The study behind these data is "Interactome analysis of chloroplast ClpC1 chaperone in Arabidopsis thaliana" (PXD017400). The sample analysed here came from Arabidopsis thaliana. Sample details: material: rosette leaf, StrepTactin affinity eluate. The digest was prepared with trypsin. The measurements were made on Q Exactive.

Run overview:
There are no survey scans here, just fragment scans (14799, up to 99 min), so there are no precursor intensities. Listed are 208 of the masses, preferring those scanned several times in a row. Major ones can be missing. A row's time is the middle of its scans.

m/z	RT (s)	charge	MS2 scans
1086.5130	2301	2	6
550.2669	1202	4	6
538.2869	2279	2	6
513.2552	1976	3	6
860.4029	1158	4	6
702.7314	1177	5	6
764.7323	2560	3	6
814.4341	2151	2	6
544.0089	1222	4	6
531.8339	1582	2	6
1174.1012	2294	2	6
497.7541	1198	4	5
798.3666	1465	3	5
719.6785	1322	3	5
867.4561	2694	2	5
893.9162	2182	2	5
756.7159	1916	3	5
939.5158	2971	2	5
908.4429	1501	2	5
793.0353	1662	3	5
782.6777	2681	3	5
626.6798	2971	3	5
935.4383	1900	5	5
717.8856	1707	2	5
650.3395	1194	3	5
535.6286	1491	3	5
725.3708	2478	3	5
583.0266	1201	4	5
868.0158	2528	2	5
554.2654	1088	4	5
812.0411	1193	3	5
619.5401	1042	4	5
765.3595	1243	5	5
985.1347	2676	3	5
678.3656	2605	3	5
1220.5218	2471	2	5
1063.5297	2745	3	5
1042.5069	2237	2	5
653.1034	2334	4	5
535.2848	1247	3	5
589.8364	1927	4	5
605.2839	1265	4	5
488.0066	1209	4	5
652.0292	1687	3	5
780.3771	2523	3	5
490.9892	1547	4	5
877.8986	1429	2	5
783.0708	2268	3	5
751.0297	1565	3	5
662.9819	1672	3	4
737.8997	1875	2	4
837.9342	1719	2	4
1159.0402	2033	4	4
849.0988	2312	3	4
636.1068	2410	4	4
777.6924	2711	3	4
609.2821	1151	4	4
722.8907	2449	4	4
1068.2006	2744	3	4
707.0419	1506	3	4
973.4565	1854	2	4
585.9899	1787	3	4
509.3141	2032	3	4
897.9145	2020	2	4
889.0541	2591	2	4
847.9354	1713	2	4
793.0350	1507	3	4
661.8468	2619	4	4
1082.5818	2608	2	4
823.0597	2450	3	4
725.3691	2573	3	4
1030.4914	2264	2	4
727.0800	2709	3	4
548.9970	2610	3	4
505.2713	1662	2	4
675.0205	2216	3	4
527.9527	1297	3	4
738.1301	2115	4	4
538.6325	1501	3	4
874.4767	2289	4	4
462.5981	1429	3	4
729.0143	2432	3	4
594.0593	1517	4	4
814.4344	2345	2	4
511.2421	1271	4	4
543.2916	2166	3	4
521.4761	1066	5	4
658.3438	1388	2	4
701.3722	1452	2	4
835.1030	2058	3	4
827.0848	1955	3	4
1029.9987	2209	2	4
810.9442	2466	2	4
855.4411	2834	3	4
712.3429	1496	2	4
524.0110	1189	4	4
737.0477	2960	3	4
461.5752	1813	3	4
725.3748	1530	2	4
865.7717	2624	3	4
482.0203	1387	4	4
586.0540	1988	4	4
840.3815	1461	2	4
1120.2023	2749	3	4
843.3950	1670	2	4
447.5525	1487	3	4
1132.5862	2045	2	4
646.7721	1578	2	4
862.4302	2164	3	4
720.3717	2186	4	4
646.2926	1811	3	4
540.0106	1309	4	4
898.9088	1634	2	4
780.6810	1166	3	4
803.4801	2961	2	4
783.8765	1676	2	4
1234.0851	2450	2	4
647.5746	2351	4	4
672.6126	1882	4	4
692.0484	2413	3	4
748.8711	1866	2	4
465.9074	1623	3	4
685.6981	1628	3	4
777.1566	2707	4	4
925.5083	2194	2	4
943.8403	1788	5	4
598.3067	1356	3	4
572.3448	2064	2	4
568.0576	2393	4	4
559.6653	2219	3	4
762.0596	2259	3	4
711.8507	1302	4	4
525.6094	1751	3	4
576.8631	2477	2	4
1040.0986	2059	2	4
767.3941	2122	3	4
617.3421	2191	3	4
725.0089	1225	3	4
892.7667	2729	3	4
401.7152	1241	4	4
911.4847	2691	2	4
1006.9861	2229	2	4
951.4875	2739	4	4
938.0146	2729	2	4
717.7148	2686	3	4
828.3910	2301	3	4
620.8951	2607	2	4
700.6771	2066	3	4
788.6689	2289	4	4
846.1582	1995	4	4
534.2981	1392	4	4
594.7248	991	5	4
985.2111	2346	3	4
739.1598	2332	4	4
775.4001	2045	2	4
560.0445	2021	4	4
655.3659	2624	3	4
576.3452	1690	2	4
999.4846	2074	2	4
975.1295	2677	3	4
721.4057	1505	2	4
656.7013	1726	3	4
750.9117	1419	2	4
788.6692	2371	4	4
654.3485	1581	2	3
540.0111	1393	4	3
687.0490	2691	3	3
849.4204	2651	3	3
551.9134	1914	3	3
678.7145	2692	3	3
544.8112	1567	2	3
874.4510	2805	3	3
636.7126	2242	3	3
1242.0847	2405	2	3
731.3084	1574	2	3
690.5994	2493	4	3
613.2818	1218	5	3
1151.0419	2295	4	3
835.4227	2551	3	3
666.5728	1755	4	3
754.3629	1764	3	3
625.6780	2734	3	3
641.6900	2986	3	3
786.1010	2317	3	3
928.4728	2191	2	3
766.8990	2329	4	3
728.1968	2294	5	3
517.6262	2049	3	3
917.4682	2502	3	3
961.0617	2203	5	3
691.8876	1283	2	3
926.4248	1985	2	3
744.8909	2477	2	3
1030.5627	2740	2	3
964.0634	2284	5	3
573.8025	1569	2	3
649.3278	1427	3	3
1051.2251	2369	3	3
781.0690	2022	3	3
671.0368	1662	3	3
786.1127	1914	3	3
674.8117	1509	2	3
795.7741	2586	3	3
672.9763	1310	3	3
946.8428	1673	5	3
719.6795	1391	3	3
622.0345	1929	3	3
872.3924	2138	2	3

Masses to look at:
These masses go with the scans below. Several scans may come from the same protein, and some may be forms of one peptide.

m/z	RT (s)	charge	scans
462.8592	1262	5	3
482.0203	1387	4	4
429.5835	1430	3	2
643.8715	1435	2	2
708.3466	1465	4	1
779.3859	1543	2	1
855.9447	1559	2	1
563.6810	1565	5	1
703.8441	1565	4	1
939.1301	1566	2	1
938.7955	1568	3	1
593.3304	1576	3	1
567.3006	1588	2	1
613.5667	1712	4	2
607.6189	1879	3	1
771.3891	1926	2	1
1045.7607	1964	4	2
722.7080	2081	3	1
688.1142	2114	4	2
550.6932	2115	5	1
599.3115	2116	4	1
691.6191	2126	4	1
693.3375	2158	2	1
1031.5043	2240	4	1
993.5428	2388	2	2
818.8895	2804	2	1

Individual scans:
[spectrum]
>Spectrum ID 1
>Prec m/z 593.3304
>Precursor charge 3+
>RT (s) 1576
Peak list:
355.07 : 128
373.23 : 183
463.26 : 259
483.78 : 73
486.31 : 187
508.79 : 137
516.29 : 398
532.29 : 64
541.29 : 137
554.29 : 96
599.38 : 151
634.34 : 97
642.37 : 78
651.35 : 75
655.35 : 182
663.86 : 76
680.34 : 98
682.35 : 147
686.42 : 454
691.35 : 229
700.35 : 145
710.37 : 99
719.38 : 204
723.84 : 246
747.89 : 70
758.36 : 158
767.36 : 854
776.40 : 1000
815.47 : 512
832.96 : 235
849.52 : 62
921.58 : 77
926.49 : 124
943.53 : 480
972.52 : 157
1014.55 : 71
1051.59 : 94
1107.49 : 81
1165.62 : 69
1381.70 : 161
Annotated peaks: y7 = 849.52, y9 = 1051.59, y10 = 1165.62, y12 = 1381.70, y12++ = 691.35, y13++ = 747.89, y14++ = 776.40, y15++ = 832.96, y12-H2O++ = 682.35, b7-NH3 = 710.37
Sequence: IIGIDTNSDKFELGKK
Match probability: 0.90
From: Alcohol dehydrogenase-like 1 (At1g22430, Q9SK86)
Probable co-eluting peptide: EIQESLLTPR (2+, m/z 593.33): y6 = 686.42, b6 = 700.35, y7 = 815.47, y8 = 943.53

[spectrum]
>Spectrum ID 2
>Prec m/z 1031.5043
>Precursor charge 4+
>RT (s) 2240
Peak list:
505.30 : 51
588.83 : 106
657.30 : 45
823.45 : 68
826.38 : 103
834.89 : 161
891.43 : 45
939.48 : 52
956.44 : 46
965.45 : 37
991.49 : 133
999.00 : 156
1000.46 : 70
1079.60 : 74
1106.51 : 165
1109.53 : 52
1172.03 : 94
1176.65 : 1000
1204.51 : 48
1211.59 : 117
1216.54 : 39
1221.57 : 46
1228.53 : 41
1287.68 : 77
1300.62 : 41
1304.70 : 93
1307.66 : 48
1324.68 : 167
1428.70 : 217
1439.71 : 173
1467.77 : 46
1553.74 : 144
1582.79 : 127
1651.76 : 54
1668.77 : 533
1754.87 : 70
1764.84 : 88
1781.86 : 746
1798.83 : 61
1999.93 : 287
Annotated peaks: y5 = 505.30, y11 = 1079.60, y12 = 1176.65, y12++ = 588.83, y13 = 1304.70, y14 = 1467.77, y15 = 1582.79, b13 = 1300.62, b14 = 1428.70, b17 = 1798.83, b19 = 1999.93, b19++ = 1000.46, b21++ = 1106.51, b22++ = 1172.03, b23++ = 1221.57, y13-NH3 = 1287.68, b9-H2O = 823.45, b17-NH3 = 1781.86, b17-NH3++ = 891.43
Sequence: LVAGEQAATSEKDQPSWSNPDMVVDYQPSSSSLITIGSK
Match probability: 0.90
From: hypothetical protein (At3g29240, A0A384KBC8)

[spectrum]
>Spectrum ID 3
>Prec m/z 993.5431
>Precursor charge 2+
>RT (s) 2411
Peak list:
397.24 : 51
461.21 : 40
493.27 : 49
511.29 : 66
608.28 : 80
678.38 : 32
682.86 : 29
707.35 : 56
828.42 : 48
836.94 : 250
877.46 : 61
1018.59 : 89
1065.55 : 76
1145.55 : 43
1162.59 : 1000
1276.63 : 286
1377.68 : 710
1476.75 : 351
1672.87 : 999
Annotated peaks: y4 = 461.21, y5 = 608.28, y6 = 707.35, y8 = 877.46, y10 = 1065.55, y11 = 1162.59, y12 = 1276.63, y13 = 1377.68, y14 = 1476.75, y16 = 1672.87, y16++ = 836.94, y11-NH3 = 1145.55, y16-NH3++ = 828.42, internal-PVVTN = 511.29
Sequence: SLIPVVTNPSTGLVFGNN(deam)R
Match probability: 0.55
Next best: SLIPVVTNPSTGLVFGN(deam)NR (0.45)
Positional isomers that this scan does not fully resolve.
From: Protein PLASTID TRANSCRIPTIONALLY ACTIVE 16, chloroplastic (PTAC16, Q9STF2)

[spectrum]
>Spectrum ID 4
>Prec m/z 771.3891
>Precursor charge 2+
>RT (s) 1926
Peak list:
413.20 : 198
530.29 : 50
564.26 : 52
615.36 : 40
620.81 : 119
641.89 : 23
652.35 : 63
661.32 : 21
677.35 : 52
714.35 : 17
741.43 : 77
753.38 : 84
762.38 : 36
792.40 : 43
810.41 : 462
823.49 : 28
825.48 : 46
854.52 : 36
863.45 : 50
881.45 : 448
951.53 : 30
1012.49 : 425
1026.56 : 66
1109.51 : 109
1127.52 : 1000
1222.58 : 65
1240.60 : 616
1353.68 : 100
Annotated peaks: y5 = 652.35, y6 = 753.38, y7 = 810.41, y8 = 881.45, y9 = 1012.49, y10 = 1127.52, y10++ = 564.26, y11 = 1240.60, y11++ = 620.81, y12 = 1353.68, y12++ = 677.35, b5 = 530.29, b6 = 661.32, y7-H2O = 792.40, y8-H2O = 863.45, y10-H2O = 1109.51, y11-H2O = 1222.58, b7-H2O = 714.35, parent-H2O++ = 762.38
Sequence: STILDMAGTFSDKR
Match probability: 0.99
From: hypothetical protein (At3g29240, A0A384KBC8)

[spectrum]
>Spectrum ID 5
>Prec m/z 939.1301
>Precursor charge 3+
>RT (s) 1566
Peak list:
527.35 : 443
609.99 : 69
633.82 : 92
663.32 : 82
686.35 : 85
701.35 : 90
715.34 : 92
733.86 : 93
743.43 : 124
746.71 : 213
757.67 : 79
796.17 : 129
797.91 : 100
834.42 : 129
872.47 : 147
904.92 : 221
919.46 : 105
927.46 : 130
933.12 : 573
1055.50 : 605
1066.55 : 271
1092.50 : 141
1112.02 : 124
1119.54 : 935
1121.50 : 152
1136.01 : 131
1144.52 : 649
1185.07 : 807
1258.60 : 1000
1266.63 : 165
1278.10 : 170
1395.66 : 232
Annotated peaks: y5 = 527.35, y7 = 743.43, y8 = 872.47, y10 = 1066.55, y12 = 1266.63, y12++ = 633.82, y13 = 1395.66, y14++ = 733.86, y15++ = 797.91, y19++ = 1055.50, y20++ = 1119.54, y21++ = 1185.07, y22++ = 1258.60, b7 = 834.42, b20++ = 1144.52, b20-NH3++ = 1136.01, parent-NH3+++ = 933.12
Sequence: ANLFMKEQEEKAEAEGHESEPIGLK picked at isotope +1
Match probability: 0.99
From: F14M2.10 protein (F14M2.10, Q9LQ30)

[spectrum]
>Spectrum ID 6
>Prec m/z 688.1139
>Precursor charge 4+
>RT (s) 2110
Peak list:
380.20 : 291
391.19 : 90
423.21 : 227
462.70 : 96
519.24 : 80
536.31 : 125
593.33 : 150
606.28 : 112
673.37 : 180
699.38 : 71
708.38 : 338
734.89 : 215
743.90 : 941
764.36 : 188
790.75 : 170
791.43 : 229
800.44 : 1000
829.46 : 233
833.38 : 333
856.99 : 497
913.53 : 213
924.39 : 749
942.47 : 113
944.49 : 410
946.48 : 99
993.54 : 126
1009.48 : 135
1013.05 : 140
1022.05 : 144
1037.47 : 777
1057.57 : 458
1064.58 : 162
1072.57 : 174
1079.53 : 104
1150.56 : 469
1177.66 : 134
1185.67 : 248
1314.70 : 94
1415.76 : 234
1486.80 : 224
Annotated peaks: y4 = 536.31, y5 = 673.37, y7 = 829.46, y8 = 944.49, y9 = 1057.57, y10 = 1185.67, y10++ = 593.33, y11 = 1314.70, y12 = 1415.76, y12++ = 708.38, y13 = 1486.80, y13++ = 743.90, y14++ = 800.44, y15++ = 856.99, y16++ = 913.53, y17++ = 993.54, y18++ = 1022.05, y19++ = 1072.57, y21+++ = 790.75, b3 = 380.20, b5 = 606.28, b7 = 764.36, b8 = 924.39, b8++ = 462.70, b9 = 1037.47, b9++ = 519.24, b10 = 1150.56, y12-H2O++ = 699.38, y13-H2O++ = 734.89, y14-H2O++ = 791.43, y18-H2O++ = 1013.05, a9 = 1009.48
Sequence: IHEPETGC(cam)LLIATEKLDGVHIFEK
Match probability: 0.99
From: hypothetical protein (At3g29240, A0A384KBC8)

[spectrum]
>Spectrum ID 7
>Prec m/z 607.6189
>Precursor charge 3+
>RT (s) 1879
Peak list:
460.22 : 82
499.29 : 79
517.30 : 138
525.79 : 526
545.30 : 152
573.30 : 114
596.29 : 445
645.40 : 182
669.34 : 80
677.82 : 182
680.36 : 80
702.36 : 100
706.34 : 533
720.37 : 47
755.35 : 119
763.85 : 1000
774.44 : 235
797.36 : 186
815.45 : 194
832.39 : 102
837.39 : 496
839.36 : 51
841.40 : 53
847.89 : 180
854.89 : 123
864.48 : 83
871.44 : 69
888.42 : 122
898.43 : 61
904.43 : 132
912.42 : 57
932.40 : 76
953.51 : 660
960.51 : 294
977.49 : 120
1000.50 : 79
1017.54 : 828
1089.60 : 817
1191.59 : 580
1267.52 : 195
Annotated peaks: y4 = 517.30, y5 = 645.40, y6 = 774.44, y7 = 960.51, y8 = 1017.54, y9 = 1191.59, y9++ = 596.29, y10++ = 677.82, y11++ = 706.34, y12++ = 763.85, y13++ = 837.39, y4-H2O = 499.29, y8-NH3 = 1000.50, y12-NH3++ = 755.35
Sequence: FFDGYC(pam)GWEKEQLK
Match probability: 0.90
From: hypothetical protein (At3g29240, A0A384KBC8)

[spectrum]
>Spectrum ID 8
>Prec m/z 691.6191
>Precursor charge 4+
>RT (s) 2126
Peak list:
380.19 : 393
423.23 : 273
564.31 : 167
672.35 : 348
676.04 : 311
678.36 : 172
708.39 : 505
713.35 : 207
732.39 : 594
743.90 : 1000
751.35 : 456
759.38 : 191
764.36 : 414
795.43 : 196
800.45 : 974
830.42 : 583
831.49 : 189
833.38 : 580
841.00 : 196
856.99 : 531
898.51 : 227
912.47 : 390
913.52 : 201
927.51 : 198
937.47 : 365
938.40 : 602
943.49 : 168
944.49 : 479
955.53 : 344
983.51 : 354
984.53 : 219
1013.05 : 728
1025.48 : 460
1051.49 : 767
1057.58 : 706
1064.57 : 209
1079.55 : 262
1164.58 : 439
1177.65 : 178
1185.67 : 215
Annotated peaks: y3 = 423.23, y8 = 944.49, y9 = 1057.58, y10 = 1185.67, y12++ = 708.39, y13++ = 743.90, y14++ = 800.45, y15++ = 856.99, y16++ = 913.52, y21+++ = 795.43, b3 = 380.19, b7 = 764.36, b8 = 938.40, b9 = 1051.49, b10 = 1164.58
Sequence: IHEPETGC(pam)LLIATEKLDGVHIFEK
Match probability: 0.40
From: hypothetical protein (At3g29240, A0A384KBC8), if the peptide is right

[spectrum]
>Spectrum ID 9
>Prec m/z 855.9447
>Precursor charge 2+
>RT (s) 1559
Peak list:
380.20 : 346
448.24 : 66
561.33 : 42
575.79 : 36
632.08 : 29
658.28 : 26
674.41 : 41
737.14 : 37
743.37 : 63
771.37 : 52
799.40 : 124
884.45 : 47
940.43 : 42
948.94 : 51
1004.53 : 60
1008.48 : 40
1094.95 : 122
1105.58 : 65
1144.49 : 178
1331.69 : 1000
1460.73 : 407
Annotated peaks: y4 = 448.24, y5 = 561.33, y6 = 674.41, y9 = 1004.53, y10 = 1105.58, y12 = 1331.69, y13 = 1460.73, y14++ = 799.40, b3 = 380.20, b10++ = 575.79, internal-PETGC(cam)L = 658.28
Sequence: IHEPETGC(cam)LLIATEK
Match probability: 0.99
From: hypothetical protein (At3g29240, A0A384KBC8)

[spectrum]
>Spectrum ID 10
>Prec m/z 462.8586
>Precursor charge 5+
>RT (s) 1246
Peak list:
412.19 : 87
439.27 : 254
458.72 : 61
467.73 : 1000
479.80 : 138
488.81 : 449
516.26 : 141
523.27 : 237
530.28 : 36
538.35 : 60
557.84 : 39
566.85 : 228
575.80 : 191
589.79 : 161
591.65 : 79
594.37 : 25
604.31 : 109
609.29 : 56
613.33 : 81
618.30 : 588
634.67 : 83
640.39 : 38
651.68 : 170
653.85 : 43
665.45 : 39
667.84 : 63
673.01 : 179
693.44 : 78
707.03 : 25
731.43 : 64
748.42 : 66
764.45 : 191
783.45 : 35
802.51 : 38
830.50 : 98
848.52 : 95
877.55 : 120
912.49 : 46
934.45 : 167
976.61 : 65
Annotated peaks: y6 = 764.45, y7 = 877.55, y7++ = 439.27, y8 = 976.61, y8++ = 488.81, y9++ = 538.35, y10++ = 566.85, y11++ = 640.39, b5 = 523.27, b9 = 934.45, b9++ = 467.73, b10++ = 516.26, b11++ = 589.79, b12++ = 618.30, b13++ = 667.84, b9-H2O++ = 458.72, b12-H2O++ = 609.29, internal-PQEG = 412.19
Sequence: AGTRHPQEGPFGVVINRPLHK
Match probability: 0.90
From: F14M2.10 protein (F14M2.10, Q9LQ30)

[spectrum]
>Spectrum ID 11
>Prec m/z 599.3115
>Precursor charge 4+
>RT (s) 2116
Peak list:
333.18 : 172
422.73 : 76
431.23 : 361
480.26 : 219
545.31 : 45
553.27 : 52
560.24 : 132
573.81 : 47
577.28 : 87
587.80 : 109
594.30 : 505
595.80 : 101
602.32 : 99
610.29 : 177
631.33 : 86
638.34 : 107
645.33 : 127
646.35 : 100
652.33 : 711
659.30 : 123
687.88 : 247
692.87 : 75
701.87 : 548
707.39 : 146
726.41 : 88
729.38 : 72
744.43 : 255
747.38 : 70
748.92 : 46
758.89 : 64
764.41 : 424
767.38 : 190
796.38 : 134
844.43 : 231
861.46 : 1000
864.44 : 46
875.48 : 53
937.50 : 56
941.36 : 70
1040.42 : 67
Annotated peaks: y4 = 480.26, y5 = 594.30, y6 = 707.39, y7 = 764.41, y8 = 861.46, y8++ = 431.23, b6 = 631.33, b7 = 744.43, b11++ = 587.80, b12++ = 652.33, b13++ = 701.87, b14++ = 767.38, b16++ = 844.43, y5-NH3 = 577.28, y7-NH3 = 747.38, y17-H2O++ = 937.50, b7-H2O = 726.41, b13-H2O++ = 692.87, internal-PGFEE = 560.24
Sequence: TGDKTKIPGFEEVMPGLNFGTR
Match probability: 0.90
From: F14M2.10 protein (F14M2.10, Q9LQ30)

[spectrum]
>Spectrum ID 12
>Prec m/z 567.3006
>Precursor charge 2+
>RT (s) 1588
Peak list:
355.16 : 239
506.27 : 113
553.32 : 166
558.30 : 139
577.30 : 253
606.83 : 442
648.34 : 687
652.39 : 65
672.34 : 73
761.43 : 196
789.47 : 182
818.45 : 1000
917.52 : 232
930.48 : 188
Annotated peaks: y4 = 506.27, y5 = 577.30, y6 = 648.34, y7 = 761.43, y8 = 818.45, y9 = 917.52, b4-H2O = 355.16, parent-H2O++ = 558.30
Sequence: ESVGLAAEMVK
Match probability: 0.99
From: hypothetical protein (At3g29240, A0A384KBC8)

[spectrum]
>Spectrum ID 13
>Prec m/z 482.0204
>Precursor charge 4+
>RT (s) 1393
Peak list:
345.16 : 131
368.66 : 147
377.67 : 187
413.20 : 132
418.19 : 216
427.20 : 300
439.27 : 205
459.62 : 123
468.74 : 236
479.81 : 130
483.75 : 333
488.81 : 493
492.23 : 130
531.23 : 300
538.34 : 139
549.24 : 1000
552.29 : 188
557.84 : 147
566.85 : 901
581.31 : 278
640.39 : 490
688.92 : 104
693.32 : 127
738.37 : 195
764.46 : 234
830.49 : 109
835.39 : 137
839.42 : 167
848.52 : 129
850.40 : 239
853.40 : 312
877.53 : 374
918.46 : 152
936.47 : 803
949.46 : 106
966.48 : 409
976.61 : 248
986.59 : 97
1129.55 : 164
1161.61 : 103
Against scan 10, the neutral mass is about 385.20 Da lighter. Shared peaks include that scan's y6, y7, y7++, y8, y8++, y9++, y10++ and y11++. Shifted by that mass: that scan's b9 to 549.24 (b5 here).
Annotated peaks: y6 = 764.46, y7 = 877.53, y7++ = 439.27, y8 = 976.61, y8++ = 488.81, y9++ = 538.34, y10++ = 566.85, y11++ = 640.39, y12++ = 688.92, y12+++ = 459.62, b4 = 492.23, b5 = 549.24, b8 = 850.40, b9 = 949.46, b11 = 1161.61, b11++ = 581.31, b3-H2O = 345.16, b5-H2O = 531.23
Sequence: HPQEGPFGVVINRPLHK
Match probability: 0.99
From: F14M2.10 protein (F14M2.10, Q9LQ30)

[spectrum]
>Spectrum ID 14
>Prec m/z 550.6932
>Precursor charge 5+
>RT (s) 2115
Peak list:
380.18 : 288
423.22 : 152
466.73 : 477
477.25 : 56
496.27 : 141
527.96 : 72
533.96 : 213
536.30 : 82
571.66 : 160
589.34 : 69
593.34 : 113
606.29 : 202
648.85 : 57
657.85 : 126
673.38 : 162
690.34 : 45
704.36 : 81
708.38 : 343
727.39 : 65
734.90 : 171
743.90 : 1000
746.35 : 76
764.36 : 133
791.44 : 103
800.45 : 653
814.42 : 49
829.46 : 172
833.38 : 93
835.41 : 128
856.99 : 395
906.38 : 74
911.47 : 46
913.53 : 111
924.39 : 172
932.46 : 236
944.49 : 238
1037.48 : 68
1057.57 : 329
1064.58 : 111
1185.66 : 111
Same neutral mass as scan 6, at another charge and at about the same time. Recurring here: that scan's y9, y10, y10++, y12++, y13++, y14++, y15++ and y16++.
Annotated peaks: y3 = 423.22, y4 = 536.30, y7 = 829.46, y8 = 944.49, y9 = 1057.57, y10 = 1185.66, y10++ = 593.34, y11++ = 657.85, y12++ = 708.38, y13++ = 743.90, y13+++ = 496.27, y14++ = 800.45, y14+++ = 533.96, y15++ = 856.99, y15+++ = 571.66, y16++ = 913.53, b4 = 477.25, b5 = 606.29, b7 = 764.36, b8 = 924.39, b9 = 1037.48, y11-H2O++ = 648.85, y13-H2O++ = 734.90, y14-H2O++ = 791.44, b7-H2O = 746.35, b8-H2O = 906.38
Sequence: IHEPETGC(cam)LLIATEKLDGVHIFEK
Match probability: 0.99
From: hypothetical protein (At3g29240, A0A384KBC8)

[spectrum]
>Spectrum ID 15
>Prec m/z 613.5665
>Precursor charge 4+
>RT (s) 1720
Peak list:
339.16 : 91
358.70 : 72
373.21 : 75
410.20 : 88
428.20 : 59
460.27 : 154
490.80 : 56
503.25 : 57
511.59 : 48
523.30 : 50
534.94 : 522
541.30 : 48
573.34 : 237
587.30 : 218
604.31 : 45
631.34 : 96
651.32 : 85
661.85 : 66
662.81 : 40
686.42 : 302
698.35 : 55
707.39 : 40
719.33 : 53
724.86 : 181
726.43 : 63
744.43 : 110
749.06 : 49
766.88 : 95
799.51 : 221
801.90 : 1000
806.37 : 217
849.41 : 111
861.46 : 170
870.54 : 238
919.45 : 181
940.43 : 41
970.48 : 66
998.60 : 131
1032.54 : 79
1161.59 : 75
Annotated peaks: y6 = 707.39, y8 = 861.46, b5 = 503.25, b6 = 631.34, b7 = 744.43, b10++ = 523.30, b7-H2O = 726.43
Sequence: TGDKTKIPGFEEVM(cam)PGLNFGTR
Match probability: 0.15
Next best: TGDKTKIPGFEE(cam)VMPGLNFGTR (0.10); TGDKTKIPGFE(cam)EVMPGLNFGTR (0.10)
Positional isomers that this scan does not fully resolve.
From: F14M2.10 protein (F14M2.10, Q9LQ30), if the peptide is right

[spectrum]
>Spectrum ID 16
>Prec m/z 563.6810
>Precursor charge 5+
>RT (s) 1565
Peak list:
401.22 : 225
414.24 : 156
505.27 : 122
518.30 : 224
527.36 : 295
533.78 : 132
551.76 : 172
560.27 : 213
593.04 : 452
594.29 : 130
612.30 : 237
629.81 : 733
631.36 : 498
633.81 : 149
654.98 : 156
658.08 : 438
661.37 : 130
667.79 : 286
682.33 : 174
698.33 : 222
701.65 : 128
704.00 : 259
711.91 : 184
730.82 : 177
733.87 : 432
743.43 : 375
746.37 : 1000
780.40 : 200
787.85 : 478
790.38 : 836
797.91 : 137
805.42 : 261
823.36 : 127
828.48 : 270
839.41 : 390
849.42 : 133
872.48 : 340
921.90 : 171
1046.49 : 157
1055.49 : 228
Annotated peaks: y5 = 527.36, y7 = 743.43, y8 = 872.48, y9++ = 505.27, y10++ = 533.78, y12++ = 633.81, y13++ = 698.33, y14++ = 733.87, y15++ = 797.91, y19++ = 1055.49, y19+++ = 704.00, y21+++ = 790.38, y22+++ = 839.41, y19-H2O++ = 1046.49, parent-NH3^5 = 560.27
Sequence: ANLFMKEQEEKAEAEGHESEPIGLK
Match probability: 0.99
From: F14M2.10 protein (F14M2.10, Q9LQ30)

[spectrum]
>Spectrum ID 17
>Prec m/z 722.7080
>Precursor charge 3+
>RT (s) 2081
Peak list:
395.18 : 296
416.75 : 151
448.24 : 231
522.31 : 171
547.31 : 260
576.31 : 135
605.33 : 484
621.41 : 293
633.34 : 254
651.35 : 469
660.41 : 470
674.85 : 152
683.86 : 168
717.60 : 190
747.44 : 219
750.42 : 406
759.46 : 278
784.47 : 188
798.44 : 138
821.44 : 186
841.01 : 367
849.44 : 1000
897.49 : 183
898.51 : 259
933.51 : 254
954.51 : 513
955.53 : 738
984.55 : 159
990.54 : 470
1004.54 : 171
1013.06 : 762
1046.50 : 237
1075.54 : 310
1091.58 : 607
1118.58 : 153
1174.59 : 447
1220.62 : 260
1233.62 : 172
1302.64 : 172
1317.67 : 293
Annotated peaks: y4 = 448.24, y5 = 547.31, y7 = 759.46, y8 = 933.51, y9 = 990.54, y10 = 1091.58, y11 = 1220.62, y12 = 1317.67, b3 = 395.18, b5 = 605.33, b7 = 849.44, b9 = 1075.54, b11 = 1233.62
Sequence: WAHPIPFPETGC(pam)VLVATEK
Match probability: 0.90
From: F14M2.10 protein (F14M2.10, Q9LQ30)

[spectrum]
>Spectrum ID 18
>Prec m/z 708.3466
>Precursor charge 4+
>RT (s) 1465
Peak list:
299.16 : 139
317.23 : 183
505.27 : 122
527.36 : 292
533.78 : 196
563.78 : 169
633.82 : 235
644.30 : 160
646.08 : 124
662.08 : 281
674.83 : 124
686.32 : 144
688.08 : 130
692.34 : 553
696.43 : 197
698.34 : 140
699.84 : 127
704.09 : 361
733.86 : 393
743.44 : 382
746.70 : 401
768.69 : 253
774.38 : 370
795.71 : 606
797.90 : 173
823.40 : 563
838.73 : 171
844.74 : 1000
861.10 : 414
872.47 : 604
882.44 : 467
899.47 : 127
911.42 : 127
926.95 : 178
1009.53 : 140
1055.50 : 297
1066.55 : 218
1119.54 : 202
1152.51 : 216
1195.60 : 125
Compared with scan 16, the neutral mass is about 15.99 Da heavier. The peaks in common include that scan's y8, y9++, y10++, y12++, y13++, y14++, y15++ and y19++. Moved by the same mass, divided by the ion's charge: that scan's y21+++ to 795.71, y22+++ to 844.74.
Annotated peaks: y5 = 527.36, y7 = 743.44, y8 = 872.47, y9 = 1009.53, y9++ = 505.27, y10 = 1066.55, y10++ = 533.78, y11 = 1195.60, y12++ = 633.82, y13++ = 698.34, y14++ = 733.86, y15++ = 797.90, y17++ = 926.95, y19++ = 1055.50, y20++ = 1119.54, y20+++ = 746.70, y21+++ = 795.71, y22+++ = 844.74, y23+++ = 882.44, y23++++ = 662.08, b16++ = 911.42, b20++ = 1152.51, b20+++ = 768.69, b22+++ = 838.73, parent-CH4SO++++ = 692.34, parent-NH3++++ = 704.09
Sequence: ANLFM(ox)KEQEEKAEAEGHESEPIGLK
Match probability: 0.99
From: F14M2.10 protein (F14M2.10, Q9LQ30)

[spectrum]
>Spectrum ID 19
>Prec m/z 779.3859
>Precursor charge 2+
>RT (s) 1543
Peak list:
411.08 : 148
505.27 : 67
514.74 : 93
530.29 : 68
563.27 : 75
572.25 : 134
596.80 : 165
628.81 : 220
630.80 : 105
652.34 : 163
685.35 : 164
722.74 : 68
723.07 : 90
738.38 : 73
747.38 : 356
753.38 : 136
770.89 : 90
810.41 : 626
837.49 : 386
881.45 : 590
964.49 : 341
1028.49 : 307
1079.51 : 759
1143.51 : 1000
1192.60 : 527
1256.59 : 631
Relative to scan 4, the neutral mass is about 15.99 Da heavier. Recurring here: scan 4's b5, y5, y6, y7 and y8. Shifted by that mass, divided by the ion's charge: that scan's y9 to 1028.49, y10 to 1143.51, y10++ to 572.25, y11 to 1256.59, y11++ to 628.81.
Annotated peaks: y4 = 505.27, y5 = 652.34, y6 = 753.38, y7 = 810.41, y8 = 881.45, y9 = 1028.49, y9++ = 514.74, y10 = 1143.51, y10++ = 572.25, y11 = 1256.59, y11++ = 628.81, y12++ = 685.35, b5 = 530.29, y10-CH4SO = 1079.51, y11-CH4SO = 1192.60, y11-CH4SO++ = 596.80, parent-CH4SO++ = 747.38
Sequence: STILDM(ox)AGTFSDKR
Match probability: 0.99
From: hypothetical protein (At3g29240, A0A384KBC8)

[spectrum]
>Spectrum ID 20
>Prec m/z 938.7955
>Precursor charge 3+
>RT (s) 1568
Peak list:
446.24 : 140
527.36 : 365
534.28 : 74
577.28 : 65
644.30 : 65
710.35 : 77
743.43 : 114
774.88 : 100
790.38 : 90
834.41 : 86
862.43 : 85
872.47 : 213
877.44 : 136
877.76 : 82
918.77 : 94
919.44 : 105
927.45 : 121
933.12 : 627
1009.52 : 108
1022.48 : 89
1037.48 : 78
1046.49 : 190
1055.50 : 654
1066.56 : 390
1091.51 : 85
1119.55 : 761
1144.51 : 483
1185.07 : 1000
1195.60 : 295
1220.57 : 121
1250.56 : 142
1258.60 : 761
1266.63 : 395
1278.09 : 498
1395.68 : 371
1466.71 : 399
The same neutral mass as scan 16, at another charge and at about the same time. The peaks in common include that scan's y5, y7, y8 and y19++.
Annotated peaks: y5 = 527.36, y7 = 743.43, y8 = 872.47, y9 = 1009.52, y10 = 1066.56, y11 = 1195.60, y12 = 1266.63, y13 = 1395.68, y14 = 1466.71, y16++ = 862.43, y19++ = 1055.50, y20++ = 1119.55, y21++ = 1185.07, y22++ = 1258.60, b4 = 446.24, b5 = 577.28, b7 = 834.41, b9 = 1091.51, b10 = 1220.57, b12++ = 710.35, b13++ = 774.88, b20++ = 1144.51, b23++ = 1278.09, y19-H2O++ = 1046.49, parent-NH3+++ = 933.12
Sequence: ANLFMKEQEEKAEAEGHESEPIGLK
Match probability: 0.99
From: F14M2.10 protein (F14M2.10, Q9LQ30)

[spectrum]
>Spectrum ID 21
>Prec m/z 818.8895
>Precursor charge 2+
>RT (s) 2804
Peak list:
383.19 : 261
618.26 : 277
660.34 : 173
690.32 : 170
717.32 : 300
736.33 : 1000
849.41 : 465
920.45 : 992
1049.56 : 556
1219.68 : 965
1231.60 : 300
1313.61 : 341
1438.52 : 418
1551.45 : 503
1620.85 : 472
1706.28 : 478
Annotated peaks: y6 = 736.33, y7 = 849.41, y8 = 920.45, y11 = 1231.60, b5 = 618.26, b6 = 717.32
Sequence: (pyro)-QFFPDVAIGYEDPR
Match probability: 0.90
From: Spermidine synthase 1 (SPDSYN1, Q9ZUB3)

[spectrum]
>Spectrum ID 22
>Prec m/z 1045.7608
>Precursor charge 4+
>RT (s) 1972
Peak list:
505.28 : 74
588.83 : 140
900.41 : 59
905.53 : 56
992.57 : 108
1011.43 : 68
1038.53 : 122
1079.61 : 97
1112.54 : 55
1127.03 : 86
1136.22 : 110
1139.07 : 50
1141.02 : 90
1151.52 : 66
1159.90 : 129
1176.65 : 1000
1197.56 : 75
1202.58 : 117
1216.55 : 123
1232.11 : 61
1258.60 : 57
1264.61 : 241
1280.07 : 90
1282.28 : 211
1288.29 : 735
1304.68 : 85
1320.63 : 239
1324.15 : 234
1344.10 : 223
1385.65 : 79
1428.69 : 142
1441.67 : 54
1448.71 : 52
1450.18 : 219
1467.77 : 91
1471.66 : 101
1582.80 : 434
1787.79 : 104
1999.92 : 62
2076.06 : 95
Annotated peaks: no assignments
Sequence: no confident match

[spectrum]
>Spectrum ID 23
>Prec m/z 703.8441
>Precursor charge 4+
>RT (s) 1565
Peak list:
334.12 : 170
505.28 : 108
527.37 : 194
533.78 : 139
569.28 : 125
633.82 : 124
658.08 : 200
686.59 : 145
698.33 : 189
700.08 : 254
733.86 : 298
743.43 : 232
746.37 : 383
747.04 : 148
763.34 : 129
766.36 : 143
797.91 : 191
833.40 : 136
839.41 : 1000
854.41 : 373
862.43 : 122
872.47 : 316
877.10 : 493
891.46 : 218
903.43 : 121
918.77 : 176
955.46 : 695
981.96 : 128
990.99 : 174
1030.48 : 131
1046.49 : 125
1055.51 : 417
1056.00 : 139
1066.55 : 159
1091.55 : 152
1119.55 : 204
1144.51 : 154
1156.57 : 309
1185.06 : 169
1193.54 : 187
Annotated peaks: no assignments
Sequence: no peptide assigned

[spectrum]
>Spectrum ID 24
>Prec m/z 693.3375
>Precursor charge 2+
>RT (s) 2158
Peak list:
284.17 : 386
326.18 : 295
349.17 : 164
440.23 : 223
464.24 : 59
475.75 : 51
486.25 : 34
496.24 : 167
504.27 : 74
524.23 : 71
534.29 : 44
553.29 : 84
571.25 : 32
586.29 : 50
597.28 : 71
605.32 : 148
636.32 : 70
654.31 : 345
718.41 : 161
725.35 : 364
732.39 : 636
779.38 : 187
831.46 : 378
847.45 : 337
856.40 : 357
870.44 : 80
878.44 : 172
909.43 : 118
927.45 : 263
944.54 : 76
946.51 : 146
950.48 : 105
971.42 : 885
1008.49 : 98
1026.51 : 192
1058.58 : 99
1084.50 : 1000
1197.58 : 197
Compared with scan 4, this peptide measures about 156.10 Da lighter. Shifted by that mass: that scan's y5 to 496.24 (y4 here), y6 to 597.28 (y5 here), y7 to 654.31 (y6 here), y8 to 725.35 (y7 here), y9 to 856.40 (y8 here).
Annotated peaks: y3 = 349.17, y4 = 496.24, y5 = 597.28, y6 = 654.31, y7 = 725.35, y8 = 856.40, y9 = 971.42, y10 = 1084.50, y11 = 1197.58, b3-H2O = 284.17
Sequence: STILDMAGTFSDK
Match probability: 0.99
From: hypothetical protein (At3g29240, A0A384KBC8)

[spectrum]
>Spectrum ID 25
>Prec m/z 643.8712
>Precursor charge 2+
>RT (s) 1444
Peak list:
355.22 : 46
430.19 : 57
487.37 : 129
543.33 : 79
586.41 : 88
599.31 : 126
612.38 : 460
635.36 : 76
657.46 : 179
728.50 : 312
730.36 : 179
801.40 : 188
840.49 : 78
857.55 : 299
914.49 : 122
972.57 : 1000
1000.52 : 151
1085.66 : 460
Annotated peaks: y6 = 657.46, y7 = 728.50, y8 = 857.55, y9 = 972.57, y10 = 1085.66, y10++ = 543.33, b4 = 430.19, parent-NH3++ = 635.36
Sequence: NSLDEAAVLVKK
Match probability: 0.90
From: F14M2.10 protein (F14M2.10, Q9LQ30)

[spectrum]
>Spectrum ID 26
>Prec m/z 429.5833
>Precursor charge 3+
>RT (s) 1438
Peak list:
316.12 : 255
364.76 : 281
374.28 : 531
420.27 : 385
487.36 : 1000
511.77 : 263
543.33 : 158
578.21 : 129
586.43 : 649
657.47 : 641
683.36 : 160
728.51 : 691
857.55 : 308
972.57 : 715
Same neutral mass as scan 25, at another charge and at about the same time. The peaks in common include that scan's y6, y7, y8, y9 and y10++.
Annotated peaks: y4 = 487.36, y5 = 586.43, y6 = 657.47, y7 = 728.51, y7++ = 364.76, y8 = 857.55, y9 = 972.57, y10++ = 543.33, y8-H2O++ = 420.27, internal-DEA = 316.12
Sequence: NSLDEAAVLVKK
Match probability: 0.99
From: F14M2.10 protein (F14M2.10, Q9LQ30)

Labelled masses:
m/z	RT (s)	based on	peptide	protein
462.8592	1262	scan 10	AGTRHPQEGPFGVVINRPLHK	F14M2.10
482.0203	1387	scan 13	HPQEGPFGVVINRPLHK	F14M2.10
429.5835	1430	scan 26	NSLDEAAVLVKK	F14M2.10
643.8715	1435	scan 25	NSLDEAAVLVKK	F14M2.10
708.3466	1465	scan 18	ANLFM(ox)KEQEEKAEAEGHESEPIGLK	F14M2.10
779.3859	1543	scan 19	STILDM(ox)AGTFSDKR	hypothetical protein (A0A384KBC8)
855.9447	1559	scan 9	IHEPETGC(cam)LLIATEK	hypothetical protein (A0A384KBC8)
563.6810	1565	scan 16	ANLFMKEQEEKAEAEGHESEPIGLK	F14M2.10
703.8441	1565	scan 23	unknown	-
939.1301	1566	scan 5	ANLFMKEQEEKAEAEGHESEPIGLK picked at isotope +1	F14M2.10
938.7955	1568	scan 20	ANLFMKEQEEKAEAEGHESEPIGLK	F14M2.10
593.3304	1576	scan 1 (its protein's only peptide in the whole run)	IIGIDTNSDKFELGKK	At1g22430 (rests on one peptide)
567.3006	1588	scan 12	ESVGLAAEMVK	hypothetical protein (A0A384KBC8)
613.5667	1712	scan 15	TGDKTKIPGFEEVM(cam)PGLNFGTR (only a guess)	F14M2.10, if the peptide is right
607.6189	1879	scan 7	FFDGYC(pam)GWEKEQLK	hypothetical protein (A0A384KBC8)
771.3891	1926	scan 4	STILDMAGTFSDKR	hypothetical protein (A0A384KBC8)
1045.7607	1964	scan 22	unknown	-
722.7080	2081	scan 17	WAHPIPFPETGC(pam)VLVATEK	F14M2.10
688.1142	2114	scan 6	IHEPETGC(cam)LLIATEKLDGVHIFEK	hypothetical protein (A0A384KBC8)
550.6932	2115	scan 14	IHEPETGC(cam)LLIATEKLDGVHIFEK	hypothetical protein (A0A384KBC8)
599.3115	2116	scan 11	TGDKTKIPGFEEVMPGLNFGTR	F14M2.10
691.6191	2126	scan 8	IHEPETGC(pam)LLIATEKLDGVHIFEK (only a guess)	hypothetical protein (A0A384KBC8), if the peptide is right
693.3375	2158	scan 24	STILDMAGTFSDK	hypothetical protein (A0A384KBC8)
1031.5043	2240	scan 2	LVAGEQAATSEKDQPSWSNPDMVVDYQPSSSSLITIGSK	hypothetical protein (A0A384KBC8)
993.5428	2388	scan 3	SLIPVVTNPSTGLVFGNN(deam)R (site uncertain)	PTAC16
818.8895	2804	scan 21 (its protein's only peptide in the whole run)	(pyro)-QFFPDVAIGYEDPR	SPDSYN1 (rests on one peptide)

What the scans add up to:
- Scans 2, 4, 6, 7, 9, 12, 14, 19 and 24: 7 peptides of hypothetical protein (At3g29240, A0A384KBC8). These scans cover residues 85-123, 128-151, 182-195, 238-248 and 259-272 of its 317 residues. Scan 8 may belong here too.
- Scans 5, 10, 11, 13, 16, 17, 18, 20, 25 and 26: 6 peptides of F14M2.10 protein (F14M2.10, Q9LQ30). These scans cover residues 120-163, 180-200 and 236-269 of its 341 residues. Scan 15 may belong here too.